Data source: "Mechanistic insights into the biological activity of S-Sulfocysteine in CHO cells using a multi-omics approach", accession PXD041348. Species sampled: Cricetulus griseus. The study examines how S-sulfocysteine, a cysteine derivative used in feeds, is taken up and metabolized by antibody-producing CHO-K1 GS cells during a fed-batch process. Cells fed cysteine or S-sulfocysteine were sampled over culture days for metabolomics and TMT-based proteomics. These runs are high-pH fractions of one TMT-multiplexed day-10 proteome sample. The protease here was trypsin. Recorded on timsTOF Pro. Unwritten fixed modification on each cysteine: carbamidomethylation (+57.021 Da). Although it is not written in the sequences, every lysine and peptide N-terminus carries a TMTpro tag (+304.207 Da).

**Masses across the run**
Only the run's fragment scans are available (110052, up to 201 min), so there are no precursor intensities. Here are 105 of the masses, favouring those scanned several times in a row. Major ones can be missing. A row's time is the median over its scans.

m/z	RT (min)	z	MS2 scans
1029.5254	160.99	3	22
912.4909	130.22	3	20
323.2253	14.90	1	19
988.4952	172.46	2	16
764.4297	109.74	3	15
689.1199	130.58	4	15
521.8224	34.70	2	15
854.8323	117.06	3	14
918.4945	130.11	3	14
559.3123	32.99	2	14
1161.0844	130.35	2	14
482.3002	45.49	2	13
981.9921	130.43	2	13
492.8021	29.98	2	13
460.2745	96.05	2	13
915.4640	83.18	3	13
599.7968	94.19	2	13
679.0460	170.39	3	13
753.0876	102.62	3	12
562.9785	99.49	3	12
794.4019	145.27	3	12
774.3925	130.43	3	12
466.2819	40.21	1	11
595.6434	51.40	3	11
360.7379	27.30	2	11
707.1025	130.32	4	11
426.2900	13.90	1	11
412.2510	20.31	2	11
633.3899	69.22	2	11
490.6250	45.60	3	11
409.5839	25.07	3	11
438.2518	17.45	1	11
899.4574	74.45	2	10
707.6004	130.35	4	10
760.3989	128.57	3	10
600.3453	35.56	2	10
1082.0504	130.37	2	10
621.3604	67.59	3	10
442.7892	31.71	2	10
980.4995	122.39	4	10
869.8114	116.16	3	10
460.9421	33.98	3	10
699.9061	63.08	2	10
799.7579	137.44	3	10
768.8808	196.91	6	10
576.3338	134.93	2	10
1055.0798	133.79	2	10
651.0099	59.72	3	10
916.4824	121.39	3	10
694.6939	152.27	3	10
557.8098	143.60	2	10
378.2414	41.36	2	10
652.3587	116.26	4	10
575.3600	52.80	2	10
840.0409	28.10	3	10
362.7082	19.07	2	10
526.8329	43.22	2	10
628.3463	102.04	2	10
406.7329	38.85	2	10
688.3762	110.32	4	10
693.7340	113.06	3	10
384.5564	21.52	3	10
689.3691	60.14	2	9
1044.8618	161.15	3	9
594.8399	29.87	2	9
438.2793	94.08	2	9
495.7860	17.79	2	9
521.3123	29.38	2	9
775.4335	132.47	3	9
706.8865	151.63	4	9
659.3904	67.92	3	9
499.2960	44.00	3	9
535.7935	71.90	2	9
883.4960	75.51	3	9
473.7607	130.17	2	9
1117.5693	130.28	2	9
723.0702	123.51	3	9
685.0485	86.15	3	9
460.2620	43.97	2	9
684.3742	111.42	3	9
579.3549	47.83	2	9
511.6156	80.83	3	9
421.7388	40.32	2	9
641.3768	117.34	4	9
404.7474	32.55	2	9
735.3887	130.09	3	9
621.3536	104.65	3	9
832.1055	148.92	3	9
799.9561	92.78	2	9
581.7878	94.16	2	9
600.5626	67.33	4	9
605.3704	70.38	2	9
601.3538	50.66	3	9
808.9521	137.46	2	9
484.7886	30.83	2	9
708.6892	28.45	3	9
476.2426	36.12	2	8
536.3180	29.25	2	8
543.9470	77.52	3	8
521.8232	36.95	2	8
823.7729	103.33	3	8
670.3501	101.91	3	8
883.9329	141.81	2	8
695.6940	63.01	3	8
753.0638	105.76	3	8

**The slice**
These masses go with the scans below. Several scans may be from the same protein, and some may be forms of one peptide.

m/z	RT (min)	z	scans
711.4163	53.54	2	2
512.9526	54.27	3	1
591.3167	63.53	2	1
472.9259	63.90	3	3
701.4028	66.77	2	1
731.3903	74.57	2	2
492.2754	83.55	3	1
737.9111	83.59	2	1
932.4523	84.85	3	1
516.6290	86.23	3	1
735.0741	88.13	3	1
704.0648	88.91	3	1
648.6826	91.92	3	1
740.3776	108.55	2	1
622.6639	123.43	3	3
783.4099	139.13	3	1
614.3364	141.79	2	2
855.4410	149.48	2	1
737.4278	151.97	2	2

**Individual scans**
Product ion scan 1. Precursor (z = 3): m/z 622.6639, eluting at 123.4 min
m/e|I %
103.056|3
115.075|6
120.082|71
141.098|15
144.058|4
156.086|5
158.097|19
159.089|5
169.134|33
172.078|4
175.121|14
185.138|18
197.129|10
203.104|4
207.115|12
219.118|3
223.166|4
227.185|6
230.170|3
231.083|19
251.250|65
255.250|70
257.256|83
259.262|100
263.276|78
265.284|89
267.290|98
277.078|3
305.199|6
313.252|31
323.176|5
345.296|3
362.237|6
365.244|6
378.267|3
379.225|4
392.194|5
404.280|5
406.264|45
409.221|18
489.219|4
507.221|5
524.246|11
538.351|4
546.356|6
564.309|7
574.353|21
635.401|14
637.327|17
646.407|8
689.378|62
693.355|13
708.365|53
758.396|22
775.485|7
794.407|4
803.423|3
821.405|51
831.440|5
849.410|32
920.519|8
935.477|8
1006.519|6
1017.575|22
Call: TPADCPVIAIDSFR
Est. probability: 0.99
Not ruled out: none found
From: Endoplasmic reticulum resident protein 44 (Erp44, A0A8C2MU28)
Explained peaks:
mz,ion
120.082,immonium F
175.121,y1+
378.267,a1+
392.194,y3-NH3+
406.264,b1+
409.221,y3+
507.221,y4-NH3+
524.246,y4+
546.356,a3+
574.353,b3+
637.327,y5+
689.378,b4+
708.365,y6+
849.410,b5+
920.519,y8+
1017.575,y9+

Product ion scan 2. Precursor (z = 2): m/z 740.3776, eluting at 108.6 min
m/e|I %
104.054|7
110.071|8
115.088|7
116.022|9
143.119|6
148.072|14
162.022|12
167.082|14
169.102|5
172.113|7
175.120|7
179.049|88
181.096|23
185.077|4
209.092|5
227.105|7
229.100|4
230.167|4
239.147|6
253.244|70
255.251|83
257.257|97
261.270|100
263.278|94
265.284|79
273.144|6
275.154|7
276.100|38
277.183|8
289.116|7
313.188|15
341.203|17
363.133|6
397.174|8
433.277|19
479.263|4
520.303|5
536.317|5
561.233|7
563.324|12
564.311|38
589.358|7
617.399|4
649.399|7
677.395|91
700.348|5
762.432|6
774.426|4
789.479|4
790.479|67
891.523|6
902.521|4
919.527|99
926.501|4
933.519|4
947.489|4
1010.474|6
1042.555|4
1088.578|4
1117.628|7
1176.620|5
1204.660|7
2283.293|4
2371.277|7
Call: QMIIEPTSPC
Est. probability: 0.99
Not ruled out: none found
From: Mitochondrial import inner membrane translocase subunit TIM50 (Timm50, A0A9J7GGM2)
Explained peaks:
mz,ion
104.054,immonium M
179.049,y1+
276.100,y2+
363.133,y3+
433.277,b1+
536.317,a2+
561.233,y5+
564.311,b2+
649.399,a3+
677.395,b3+
790.479,b4+
891.523,a5+
919.527,b5+
1117.628,b7+
1204.660,b8+

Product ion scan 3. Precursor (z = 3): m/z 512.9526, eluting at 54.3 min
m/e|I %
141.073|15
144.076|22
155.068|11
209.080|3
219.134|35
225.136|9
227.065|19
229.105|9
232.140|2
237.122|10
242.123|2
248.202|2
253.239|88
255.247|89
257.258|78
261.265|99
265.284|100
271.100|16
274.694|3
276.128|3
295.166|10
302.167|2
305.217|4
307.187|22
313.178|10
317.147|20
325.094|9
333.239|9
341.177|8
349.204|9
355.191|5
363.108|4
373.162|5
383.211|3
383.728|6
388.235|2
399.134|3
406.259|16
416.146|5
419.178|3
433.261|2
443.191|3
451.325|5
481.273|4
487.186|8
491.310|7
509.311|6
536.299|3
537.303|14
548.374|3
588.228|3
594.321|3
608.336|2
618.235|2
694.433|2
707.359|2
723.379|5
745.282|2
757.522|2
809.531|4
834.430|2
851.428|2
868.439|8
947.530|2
Call: unassigned

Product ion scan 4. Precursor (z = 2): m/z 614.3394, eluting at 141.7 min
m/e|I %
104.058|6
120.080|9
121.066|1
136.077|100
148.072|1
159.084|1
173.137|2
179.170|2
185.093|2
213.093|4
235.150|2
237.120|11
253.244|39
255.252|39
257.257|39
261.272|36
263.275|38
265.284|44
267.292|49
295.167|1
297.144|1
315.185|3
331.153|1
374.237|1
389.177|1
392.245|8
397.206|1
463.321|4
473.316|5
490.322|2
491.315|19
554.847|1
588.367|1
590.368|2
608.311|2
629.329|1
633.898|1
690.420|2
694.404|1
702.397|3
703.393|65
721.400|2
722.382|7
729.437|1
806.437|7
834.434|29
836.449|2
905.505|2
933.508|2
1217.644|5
Call: SVPDMVYL
Est. probability: 0.90
Not ruled out: none found
From: Endoplasmic reticulum resident protein 44 (Erp44, A0A8C2MU28)
Explained peaks:
mz,ion
136.077,immonium Y
295.167,y2+
392.245,b1+
463.321,a2+
491.315,b2+
588.367,b3+
703.393,b4+
806.437,a5+
834.434,b5+
905.505,a6+
933.508,b6+

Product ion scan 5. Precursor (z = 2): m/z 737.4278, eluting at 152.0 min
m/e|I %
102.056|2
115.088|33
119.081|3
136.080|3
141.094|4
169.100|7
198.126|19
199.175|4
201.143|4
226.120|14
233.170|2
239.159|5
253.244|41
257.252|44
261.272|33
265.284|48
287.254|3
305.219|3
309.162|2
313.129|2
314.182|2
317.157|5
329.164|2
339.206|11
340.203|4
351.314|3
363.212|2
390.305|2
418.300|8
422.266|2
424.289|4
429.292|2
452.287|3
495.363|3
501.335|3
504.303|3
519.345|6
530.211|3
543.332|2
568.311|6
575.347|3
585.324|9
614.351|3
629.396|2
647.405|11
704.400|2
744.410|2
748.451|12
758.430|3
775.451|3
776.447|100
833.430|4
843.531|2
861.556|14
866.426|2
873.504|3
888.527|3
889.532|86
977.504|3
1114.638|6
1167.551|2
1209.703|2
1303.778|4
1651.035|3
Call: ITQEIPQLLD
Est. probability: 0.99
Not ruled out: none found
From: Neutral cholesterol ester hydrolase 1 (Nceh1, G3H6H1)
Explained peaks:
mz,ion
102.056,immonium E
390.305,a1+
418.300,b1+
452.287,int. IPQL
501.335,b2-H2O+
519.345,b2+
585.324,y5+
629.396,b3-H2O+
647.405,b3+
748.451,a4+
758.430,b4-H2O+
776.447,b4+
889.532,b5+
1114.638,b7+

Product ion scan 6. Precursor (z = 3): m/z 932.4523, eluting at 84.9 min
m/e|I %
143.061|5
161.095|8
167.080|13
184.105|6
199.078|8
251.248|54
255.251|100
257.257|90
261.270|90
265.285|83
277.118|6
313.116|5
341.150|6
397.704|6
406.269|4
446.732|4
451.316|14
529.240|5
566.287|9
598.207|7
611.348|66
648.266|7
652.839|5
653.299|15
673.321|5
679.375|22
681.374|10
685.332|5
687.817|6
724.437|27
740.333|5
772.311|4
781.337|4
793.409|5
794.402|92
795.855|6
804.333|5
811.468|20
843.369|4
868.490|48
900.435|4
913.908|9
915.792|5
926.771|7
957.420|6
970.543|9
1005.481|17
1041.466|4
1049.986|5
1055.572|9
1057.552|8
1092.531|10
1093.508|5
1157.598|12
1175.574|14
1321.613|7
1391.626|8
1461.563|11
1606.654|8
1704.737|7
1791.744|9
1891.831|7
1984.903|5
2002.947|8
Call: TCIDPNSTESSENSTGSLCK
Est. probability: 0.99
Not ruled out: none found
From: Formin-binding protein 4 (A0A8C2N581)
Explained peaks:
mz,ion
406.269,b1+
451.316,y1+
566.287,b2+
611.348,y2+
679.375,b3+
685.332,y10-NH3++
724.437,y3+
794.402,b4+
811.468,y4+
868.490,y5+
926.771,p-NH3+++
1005.481,b6+
1049.986,y17-H2O++
1092.531,b7+
1175.574,b8-H2O+
1391.626,b10-H2O+
1984.903,b16+

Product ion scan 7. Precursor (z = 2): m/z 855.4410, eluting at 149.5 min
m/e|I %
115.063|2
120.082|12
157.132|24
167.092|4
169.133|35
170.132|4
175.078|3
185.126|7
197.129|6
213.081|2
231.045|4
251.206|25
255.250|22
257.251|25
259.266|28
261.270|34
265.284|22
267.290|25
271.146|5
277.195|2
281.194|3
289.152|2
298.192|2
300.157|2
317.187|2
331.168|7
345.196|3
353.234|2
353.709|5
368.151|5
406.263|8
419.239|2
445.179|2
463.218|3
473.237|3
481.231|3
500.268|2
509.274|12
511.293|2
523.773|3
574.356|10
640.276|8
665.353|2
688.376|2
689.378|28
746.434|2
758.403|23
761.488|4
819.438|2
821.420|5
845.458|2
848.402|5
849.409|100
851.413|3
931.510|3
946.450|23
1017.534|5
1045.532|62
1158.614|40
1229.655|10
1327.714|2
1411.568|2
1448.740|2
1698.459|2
Relative to scan 1, the neutral mass is about 156.10 Da lighter. The peaks in common include that scan's b1+, b3+, b4+ and b5+. Shifted by that mass: that scan's y4+ to 368.151 (y3+ here), y5+ to 481.231 (y4+ here).
Call: TPADCPVIAIDSF
Est. probability: 0.99
Not ruled out: none found
From: Endoplasmic reticulum resident protein 44 (Erp44, A0A8C2MU28)
Explained peaks:
mz,ion
120.082,immonium F
169.133,int. PV-CO
197.129,int. PV
300.157,int. AID
368.151,y3+
406.263,b1+
463.218,y4-H2O+
481.231,y4+
574.356,b3+
640.276,int. PADCPV
665.353,y6+
689.378,b4+
821.420,a5+
849.409,b5+
946.450,b6+
1017.534,a7+
1045.532,b7+
1158.614,b8+
1229.655,b9+

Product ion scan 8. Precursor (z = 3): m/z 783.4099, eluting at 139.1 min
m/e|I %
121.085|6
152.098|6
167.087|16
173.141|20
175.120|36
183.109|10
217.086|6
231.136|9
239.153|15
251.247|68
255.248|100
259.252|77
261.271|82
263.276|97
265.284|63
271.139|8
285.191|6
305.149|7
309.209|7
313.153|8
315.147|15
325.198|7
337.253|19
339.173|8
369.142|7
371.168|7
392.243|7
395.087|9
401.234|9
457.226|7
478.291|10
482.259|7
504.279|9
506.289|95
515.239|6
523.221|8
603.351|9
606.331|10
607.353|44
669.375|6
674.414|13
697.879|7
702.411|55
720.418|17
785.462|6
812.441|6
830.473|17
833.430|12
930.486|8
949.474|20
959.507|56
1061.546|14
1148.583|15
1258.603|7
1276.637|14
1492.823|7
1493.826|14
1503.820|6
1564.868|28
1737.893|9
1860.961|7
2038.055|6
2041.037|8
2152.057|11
Call: SNPVQEIQSIDEVTTLDR
Est. probability: 0.99
Not ruled out: none found
From: Endoplasmic reticulum resident protein 44 (Erp44, A0A8C2MU28)
Explained peaks:
mz,ion
175.120,y1+
392.243,b1+
457.226,int. IDEV
478.291,a2+
504.279,y4+
506.289,b2+
603.351,b3+
674.414,a4+
702.411,b4+
830.473,b5+
833.430,y7+
959.507,b6+
1061.546,y9+
1148.583,y10+
1258.603,y11-H2O+
1276.637,y11+
2041.037,b16-H2O+

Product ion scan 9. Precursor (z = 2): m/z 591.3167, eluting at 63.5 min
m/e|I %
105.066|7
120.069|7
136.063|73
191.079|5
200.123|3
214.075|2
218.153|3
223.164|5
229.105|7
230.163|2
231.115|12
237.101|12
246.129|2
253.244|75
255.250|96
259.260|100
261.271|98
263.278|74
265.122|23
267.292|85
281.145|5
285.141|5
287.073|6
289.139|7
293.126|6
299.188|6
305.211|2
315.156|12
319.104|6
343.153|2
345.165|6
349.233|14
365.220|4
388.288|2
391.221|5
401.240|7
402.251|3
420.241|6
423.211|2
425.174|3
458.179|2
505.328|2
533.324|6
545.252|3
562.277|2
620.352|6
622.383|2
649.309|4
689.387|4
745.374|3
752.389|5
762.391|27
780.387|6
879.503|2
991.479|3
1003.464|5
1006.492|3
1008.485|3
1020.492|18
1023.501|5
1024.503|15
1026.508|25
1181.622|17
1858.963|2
Call: DISCLNR
Est. probability: 0.90
Not ruled out: none found
From: Mitochondrial import inner membrane translocase subunit TIM50 (Timm50, A0A9J7GGM2)
Explained peaks:
mz,ion
402.251,y3+
420.241,b1+
505.328,a2+
533.324,b2+
545.252,y4-NH3+
562.277,y4+
620.352,b3+
649.309,y5+
745.374,y6-NH3+
752.389,a4+
762.391,y6+
780.387,b4+
1181.622,p+

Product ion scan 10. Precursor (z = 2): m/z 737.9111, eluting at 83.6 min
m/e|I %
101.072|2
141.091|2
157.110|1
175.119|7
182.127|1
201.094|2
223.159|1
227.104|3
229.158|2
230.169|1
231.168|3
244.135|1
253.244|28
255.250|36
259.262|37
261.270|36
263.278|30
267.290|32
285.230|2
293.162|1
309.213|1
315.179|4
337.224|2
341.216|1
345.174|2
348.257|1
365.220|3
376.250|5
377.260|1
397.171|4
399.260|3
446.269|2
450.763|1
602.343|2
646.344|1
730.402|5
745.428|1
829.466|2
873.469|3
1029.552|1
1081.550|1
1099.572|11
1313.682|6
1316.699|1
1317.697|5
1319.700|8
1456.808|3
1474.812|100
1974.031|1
Call: APEQVAEIASR
Est. probability: 0.90
Not ruled out: none found
From: Mitochondrial import inner membrane translocase subunit TIM50 (Timm50, A0A9J7GGM2)
Explained peaks:
mz,ion
101.072,immonium Q
175.119,y1+
315.179,y3-H2O+
348.257,a1+
376.250,b1+
446.269,y4+
602.343,b3+
646.344,y6+
730.402,b4+
745.428,y7+
829.466,b5+
873.469,y8+
1029.552,b7+
1081.550,y10-H2O+
1099.572,y10+
1474.812,p+

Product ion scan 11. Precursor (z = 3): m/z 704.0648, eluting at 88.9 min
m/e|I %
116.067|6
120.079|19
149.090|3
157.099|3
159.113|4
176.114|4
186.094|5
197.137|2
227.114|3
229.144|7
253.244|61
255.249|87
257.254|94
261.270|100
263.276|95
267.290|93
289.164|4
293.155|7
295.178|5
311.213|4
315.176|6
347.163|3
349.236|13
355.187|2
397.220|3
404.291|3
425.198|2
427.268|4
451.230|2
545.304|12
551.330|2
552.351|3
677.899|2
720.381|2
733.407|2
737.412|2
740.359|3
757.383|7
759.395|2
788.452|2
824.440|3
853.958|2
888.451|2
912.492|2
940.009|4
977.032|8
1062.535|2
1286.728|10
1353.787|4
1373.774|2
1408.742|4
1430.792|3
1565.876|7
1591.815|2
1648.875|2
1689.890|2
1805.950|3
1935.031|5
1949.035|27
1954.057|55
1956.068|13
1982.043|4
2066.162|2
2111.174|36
Call: VFEGSPKPDEQLR
Est. probability: 0.90
Not ruled out: none found
From: Neutral cholesterol ester hydrolase 1 (Nceh1, G3H6H1)
Explained peaks:
mz,ion
120.079,immonium F
545.304,y4+
737.412,b4+
740.359,y6-NH3+
757.383,y6+
824.440,b5+
853.958,y12++
1286.728,y8+
1353.787,b7+
1373.774,y9+
1430.792,y10+
1565.876,b9+
1689.890,y12-NH3+
1805.950,b11-NH3+

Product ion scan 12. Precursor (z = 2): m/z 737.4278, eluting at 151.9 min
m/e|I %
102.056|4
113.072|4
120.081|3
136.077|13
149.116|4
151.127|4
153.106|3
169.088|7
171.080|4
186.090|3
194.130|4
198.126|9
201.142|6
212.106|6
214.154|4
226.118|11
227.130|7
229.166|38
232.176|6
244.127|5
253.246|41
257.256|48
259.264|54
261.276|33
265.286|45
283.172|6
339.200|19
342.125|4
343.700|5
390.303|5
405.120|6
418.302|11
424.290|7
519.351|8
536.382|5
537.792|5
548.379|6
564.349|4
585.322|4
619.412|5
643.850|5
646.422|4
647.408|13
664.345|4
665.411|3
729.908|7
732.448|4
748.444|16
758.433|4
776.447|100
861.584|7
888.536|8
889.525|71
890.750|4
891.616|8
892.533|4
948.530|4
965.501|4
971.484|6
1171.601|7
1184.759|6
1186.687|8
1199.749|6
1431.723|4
The same precursor as scan 5 and at about the same time. The peaks in common include that scan's b1+, b2+, b3+, b4+, b5+ and y5+.
Call: ITQEIPQLLD
Est. probability: 0.90
Not ruled out: none found
From: Neutral cholesterol ester hydrolase 1 (Nceh1, G3H6H1)
Explained peaks:
mz,ion
102.056,immonium E
390.303,a1+
418.302,b1+
519.351,b2+
585.322,y5+
619.412,a3+
647.408,b3+
758.433,b4-H2O+
776.447,b4+
889.525,b5+

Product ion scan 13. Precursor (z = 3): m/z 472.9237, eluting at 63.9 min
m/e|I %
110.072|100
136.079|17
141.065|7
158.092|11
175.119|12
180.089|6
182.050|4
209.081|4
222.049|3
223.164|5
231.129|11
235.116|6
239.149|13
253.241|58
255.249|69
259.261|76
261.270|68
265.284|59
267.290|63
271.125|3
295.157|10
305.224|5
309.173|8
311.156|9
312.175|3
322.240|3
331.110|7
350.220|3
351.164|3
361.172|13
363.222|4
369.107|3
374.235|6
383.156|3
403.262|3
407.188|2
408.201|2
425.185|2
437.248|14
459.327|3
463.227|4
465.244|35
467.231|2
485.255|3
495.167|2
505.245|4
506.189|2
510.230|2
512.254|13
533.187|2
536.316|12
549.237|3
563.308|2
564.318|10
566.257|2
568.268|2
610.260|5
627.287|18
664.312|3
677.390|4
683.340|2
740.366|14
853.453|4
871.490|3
Call: CVIIDEAHR
Est. probability: 0.99
Not ruled out: none found
From: Chromodomain-helicase-DNA-binding protein 8 (CHD8, A0A061IJY5)
Explained peaks:
mz,ion
110.072,immonium H
158.092,y1-NH3+
175.119,y1+
295.157,y2-NH3+
312.175,y2+
437.248,a1+
465.244,b1+
512.254,y4+
536.316,a2+
564.318,b2+
610.260,y5-NH3+
627.287,y5+
677.390,b3+
740.366,y6+
853.453,y7+

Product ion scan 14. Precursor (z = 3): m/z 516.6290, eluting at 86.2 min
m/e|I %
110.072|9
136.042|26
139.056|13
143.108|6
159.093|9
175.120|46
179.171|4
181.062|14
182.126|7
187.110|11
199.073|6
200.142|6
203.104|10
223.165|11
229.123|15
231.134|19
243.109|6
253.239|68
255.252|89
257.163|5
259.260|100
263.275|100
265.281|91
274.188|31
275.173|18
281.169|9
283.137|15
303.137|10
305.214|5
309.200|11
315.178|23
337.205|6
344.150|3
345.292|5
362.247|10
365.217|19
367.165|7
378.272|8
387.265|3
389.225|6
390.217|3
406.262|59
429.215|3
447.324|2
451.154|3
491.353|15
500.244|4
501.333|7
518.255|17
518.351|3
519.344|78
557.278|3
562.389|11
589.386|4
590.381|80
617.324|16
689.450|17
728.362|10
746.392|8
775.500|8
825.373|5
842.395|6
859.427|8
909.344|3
Call: TIAVNQVEDVR
Est. probability: 0.99
Not ruled out: none found
From: Mitochondrial import inner membrane translocase subunit TIM50 (Timm50, A0A9J7GGM2)
Explained peaks:
mz,ion
175.120,y1+
257.163,y2-NH3+
274.188,y2+
305.214,tag ion
378.272,a1+
406.262,b1+
491.353,a2+
500.244,y4-H2O+
501.333,b2-H2O+
518.255,y4+
519.344,b2+
562.389,a3+
590.381,b3+
617.324,y5+
689.450,b4+
728.362,y6-NH3+
842.395,y7-NH3+
859.427,y7+

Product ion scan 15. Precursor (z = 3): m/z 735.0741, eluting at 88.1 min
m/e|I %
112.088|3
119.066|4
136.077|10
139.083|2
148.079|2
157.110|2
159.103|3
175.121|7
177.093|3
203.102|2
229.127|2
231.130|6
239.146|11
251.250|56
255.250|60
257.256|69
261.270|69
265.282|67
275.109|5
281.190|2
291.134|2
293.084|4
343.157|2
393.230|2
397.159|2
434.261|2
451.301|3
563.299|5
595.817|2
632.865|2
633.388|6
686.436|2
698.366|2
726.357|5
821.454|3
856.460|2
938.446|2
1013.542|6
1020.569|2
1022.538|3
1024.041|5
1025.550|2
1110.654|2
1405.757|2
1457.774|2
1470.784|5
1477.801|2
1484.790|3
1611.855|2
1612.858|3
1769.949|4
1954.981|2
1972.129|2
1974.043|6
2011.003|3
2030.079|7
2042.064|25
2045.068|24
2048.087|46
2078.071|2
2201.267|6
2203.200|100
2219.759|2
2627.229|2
Call: EEYPDKNQVVFAR
Est. probability: 0.90
Not ruled out: none found
From: Endoplasmic reticulum resident protein 44 (Erp44, A0A8C2MU28)
Explained peaks:
mz,ion
112.088,immonium R-NH3
136.077,immonium Y
157.110,y1-H2O+
175.121,y1+
229.127,y2-NH3+
393.230,y3+
434.261,b1+
563.299,b2+
633.388,y8++
698.366,a3+
726.357,b3+
856.460,b9++
938.446,b5+
1484.790,b7+
1612.858,b8+
1769.949,y12+
2203.200,p+

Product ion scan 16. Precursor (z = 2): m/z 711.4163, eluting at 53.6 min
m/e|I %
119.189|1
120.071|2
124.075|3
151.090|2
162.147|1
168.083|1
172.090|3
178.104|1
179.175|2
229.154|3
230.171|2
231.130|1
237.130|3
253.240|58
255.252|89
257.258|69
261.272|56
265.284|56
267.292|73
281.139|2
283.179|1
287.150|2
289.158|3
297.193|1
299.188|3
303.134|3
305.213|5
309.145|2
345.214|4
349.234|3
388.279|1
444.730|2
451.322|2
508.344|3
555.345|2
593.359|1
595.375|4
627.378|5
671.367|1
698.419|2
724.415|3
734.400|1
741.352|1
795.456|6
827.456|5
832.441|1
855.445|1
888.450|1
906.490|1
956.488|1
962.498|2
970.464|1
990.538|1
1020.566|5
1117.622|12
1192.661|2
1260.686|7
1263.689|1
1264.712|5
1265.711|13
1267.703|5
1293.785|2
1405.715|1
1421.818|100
Call: PPQAESGK
Est. probability: 0.90
Not ruled out: none found
From: S-formylglutathione hydrolase (A0A8C2MAB2)
Explained peaks:
mz,ion
305.213,tag ion
451.322,y1+
508.344,y2+
595.375,y3+
627.378,b3+
698.419,b4+
724.415,y4+
795.456,y5+
827.456,b5+
906.490,y6-NH3+
1020.566,y7+

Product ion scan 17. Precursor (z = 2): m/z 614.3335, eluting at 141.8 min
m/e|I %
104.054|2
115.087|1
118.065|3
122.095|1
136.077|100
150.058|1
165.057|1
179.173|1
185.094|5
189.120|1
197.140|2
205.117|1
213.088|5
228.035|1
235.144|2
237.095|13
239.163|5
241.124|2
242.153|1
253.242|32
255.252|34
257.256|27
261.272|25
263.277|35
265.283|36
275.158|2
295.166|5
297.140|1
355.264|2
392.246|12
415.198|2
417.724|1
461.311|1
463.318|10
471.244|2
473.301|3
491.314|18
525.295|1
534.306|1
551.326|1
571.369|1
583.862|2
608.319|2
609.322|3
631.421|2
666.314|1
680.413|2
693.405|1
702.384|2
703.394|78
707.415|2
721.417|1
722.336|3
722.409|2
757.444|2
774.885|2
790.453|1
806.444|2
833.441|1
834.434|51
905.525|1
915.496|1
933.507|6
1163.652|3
Same precursor as scan 4 and at about the same time. The peaks in common include that scan's b1+, b2+, b4+, b5+, b6+ and y2+.
Call: SVPDMVYL
Est. probability: 0.95
Not ruled out: none found
From: Endoplasmic reticulum resident protein 44 (Erp44, A0A8C2MU28)
Explained peaks:
mz,ion
104.054,immonium M
136.077,immonium Y
185.094,int. PD-CO
213.088,int. PD
295.166,y2+
392.246,b1+
463.318,a2+
473.301,b2-H2O+
491.314,b2+
703.394,b4+
806.444,a5+
834.434,b5+
915.496,b6-H2O+
933.507,b6+

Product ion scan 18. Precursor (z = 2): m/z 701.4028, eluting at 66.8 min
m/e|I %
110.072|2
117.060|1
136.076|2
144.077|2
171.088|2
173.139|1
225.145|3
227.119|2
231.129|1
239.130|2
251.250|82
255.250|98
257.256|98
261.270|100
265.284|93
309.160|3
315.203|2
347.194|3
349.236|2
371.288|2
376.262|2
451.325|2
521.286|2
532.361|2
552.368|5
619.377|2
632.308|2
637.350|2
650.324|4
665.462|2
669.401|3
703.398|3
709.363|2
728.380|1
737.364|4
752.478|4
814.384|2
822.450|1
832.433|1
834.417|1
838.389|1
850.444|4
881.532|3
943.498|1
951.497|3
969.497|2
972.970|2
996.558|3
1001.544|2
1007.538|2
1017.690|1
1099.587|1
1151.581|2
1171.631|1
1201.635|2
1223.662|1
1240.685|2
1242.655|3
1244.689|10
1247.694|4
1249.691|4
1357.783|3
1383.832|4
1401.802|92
Call: TDESLTK
Est. probability: 0.90
Not ruled out: none found
From: Chromodomain-helicase-DNA-binding protein 8 (CHD8, A0A061IJY5)
Explained peaks:
mz,ion
451.325,y1+
521.286,b2+
552.368,y2+
650.324,b3+
665.462,y3+
737.364,b4+
752.478,y4+
822.450,a5+
832.433,b5-H2O+
850.444,b5+
881.532,y5+
951.497,b6+
996.558,y6+
1401.802,p+

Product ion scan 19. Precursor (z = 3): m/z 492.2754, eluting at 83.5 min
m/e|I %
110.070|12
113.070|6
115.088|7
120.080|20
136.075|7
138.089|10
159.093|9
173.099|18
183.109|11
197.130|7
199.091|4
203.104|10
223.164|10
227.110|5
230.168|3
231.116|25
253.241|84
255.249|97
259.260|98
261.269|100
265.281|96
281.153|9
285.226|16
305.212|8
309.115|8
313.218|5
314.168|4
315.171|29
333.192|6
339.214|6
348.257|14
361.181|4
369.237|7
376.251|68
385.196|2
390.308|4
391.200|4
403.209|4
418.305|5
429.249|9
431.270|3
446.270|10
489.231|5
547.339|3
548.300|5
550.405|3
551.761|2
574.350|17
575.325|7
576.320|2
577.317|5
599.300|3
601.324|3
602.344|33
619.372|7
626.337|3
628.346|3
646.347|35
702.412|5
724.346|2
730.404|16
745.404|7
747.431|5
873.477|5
The same neutral mass as scan 10, in a different charge state and at about the same time. The peaks in common include that scan's b1+, b3+, b4+, y4+, y6+ and y8+.
Call: APEQVAEIASR
Est. probability: 0.99
Not ruled out: none found
From: Mitochondrial import inner membrane translocase subunit TIM50 (Timm50, A0A9J7GGM2)
Explained peaks:
mz,ion
305.212,tag ion
314.168,int. AEI
315.171,y6-NH3++
333.192,y3+
348.257,a1+
376.251,b1+
429.249,y4-NH3+
446.270,y4+
574.350,a3+
602.344,b3+
628.346,y6-H2O+
646.347,y6+
702.412,a4+
730.404,b4+
873.477,y8+

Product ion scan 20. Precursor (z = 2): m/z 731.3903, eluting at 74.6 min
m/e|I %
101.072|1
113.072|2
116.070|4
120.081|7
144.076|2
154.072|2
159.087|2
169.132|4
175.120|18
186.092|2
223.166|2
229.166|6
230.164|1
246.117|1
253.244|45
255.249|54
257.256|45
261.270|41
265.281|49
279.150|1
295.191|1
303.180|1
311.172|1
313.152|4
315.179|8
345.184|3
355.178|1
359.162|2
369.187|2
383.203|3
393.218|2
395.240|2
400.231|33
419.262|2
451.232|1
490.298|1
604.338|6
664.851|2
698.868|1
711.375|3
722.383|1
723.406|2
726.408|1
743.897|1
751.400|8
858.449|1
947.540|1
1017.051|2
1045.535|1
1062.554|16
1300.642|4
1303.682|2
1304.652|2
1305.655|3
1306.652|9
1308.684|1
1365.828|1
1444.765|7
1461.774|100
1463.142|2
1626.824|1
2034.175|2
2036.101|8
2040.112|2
Call: NANFPVDPQR
Est. probability: 0.99
Not ruled out: none found
From: S-formylglutathione hydrolase (A0A8C2MAB2)
Explained peaks:
mz,ion
101.072,immonium Q
120.081,immonium F
175.120,y1+
303.180,y2+
383.203,y3-NH3+
400.231,y3+
419.262,b1+
490.298,b2+
604.338,b3+
711.375,y6+
722.383,p-H2O++
751.400,b4+
858.449,y7+
947.540,b6+
1045.535,b7-NH3+
1062.554,b7+
1461.774,p+

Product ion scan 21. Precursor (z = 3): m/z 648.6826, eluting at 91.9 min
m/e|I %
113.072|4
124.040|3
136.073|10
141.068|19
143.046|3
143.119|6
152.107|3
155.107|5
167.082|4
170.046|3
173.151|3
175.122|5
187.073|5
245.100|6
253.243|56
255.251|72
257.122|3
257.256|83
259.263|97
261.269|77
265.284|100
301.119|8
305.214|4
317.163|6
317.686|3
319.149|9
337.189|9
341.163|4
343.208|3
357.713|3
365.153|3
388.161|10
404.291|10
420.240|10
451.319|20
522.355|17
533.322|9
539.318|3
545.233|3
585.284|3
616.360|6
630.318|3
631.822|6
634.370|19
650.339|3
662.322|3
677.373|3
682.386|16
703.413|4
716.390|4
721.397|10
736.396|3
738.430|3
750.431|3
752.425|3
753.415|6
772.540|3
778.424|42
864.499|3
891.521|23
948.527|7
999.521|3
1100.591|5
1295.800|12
Call: DLTSGLGENACAK
Est. probability: 0.99
Not ruled out: none found
From: E3 ubiquitin-protein ligase (Ubr3, A0A9J7G4N0)
Explained peaks:
mz,ion
305.214,tag ion
420.240,b1+
451.319,y1+
522.355,y2+
533.322,b2+
616.360,b3-H2O+
634.370,b3+
682.386,y3+
721.397,b4+
736.396,y4-NH3+
750.431,a5+
753.415,y4+
778.424,b5+
948.527,b7+

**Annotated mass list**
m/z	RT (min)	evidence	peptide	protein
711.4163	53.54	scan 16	PPQAESGK	S-formylglutathione hydrolase (A0A8C2MAB2)
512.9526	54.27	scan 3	unassigned	-
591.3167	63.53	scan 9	DISCLNR	Timm50
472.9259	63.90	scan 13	CVIIDEAHR	CHD8
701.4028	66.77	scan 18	TDESLTK	CHD8
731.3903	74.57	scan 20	NANFPVDPQR	S-formylglutathione hydrolase (A0A8C2MAB2)
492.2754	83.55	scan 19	APEQVAEIASR	Timm50
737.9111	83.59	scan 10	APEQVAEIASR	Timm50
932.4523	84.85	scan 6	TCIDPNSTESSENSTGSLCK	Formin-binding protein 4 (A0A8C2N581)
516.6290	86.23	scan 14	TIAVNQVEDVR	Timm50
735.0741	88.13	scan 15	EEYPDKNQVVFAR	Erp44
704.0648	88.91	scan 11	VFEGSPKPDEQLR	Nceh1
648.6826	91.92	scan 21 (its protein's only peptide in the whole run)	DLTSGLGENACAK	Ubr3 (rests on one peptide)
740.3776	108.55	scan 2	QMIIEPTSPC	Timm50
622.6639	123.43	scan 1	TPADCPVIAIDSFR	Erp44
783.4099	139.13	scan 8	SNPVQEIQSIDEVTTLDR	Erp44
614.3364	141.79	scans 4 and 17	SVPDMVYL	Erp44
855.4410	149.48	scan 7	TPADCPVIAIDSF	Erp44
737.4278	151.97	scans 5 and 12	ITQEIPQLLD	Nceh1

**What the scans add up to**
- Scans 1, 4, 7, 8, 15 and 17: 5 peptides of Endoplasmic reticulum resident protein 44 (Erp44, A0A8C2MU28). These scans cover residues 77-89, 141-158, 217-224 and 314-327 of its 406 residues.
- Scans 2, 9, 10, 14 and 19: 4 peptides of Mitochondrial import inner membrane translocase subunit TIM50 (Timm50, A0A9J7GGM2). These scans cover residues 115-125, 206-215, 315-321 and 367-377 of its 435 residues.
- Scans 5, 11 and 12: 2 peptides of Neutral cholesterol ester hydrolase 1 (Nceh1, G3H6H1). These scans cover residues 94-106 and 312-321 of its 408 residues.
- Scans 13 and 18: 2 peptides of Chromodomain-helicase-DNA-binding protein 8 (CHD8, A0A061IJY5). These scans cover residues 1099-1107 and 2005-2011 of its 2745 residues.
- Scans 16 and 20: 2 peptides of S-formylglutathione hydrolase (A0A8C2MAB2). These scans cover residues 47-54 and 143-152 of its 292 residues.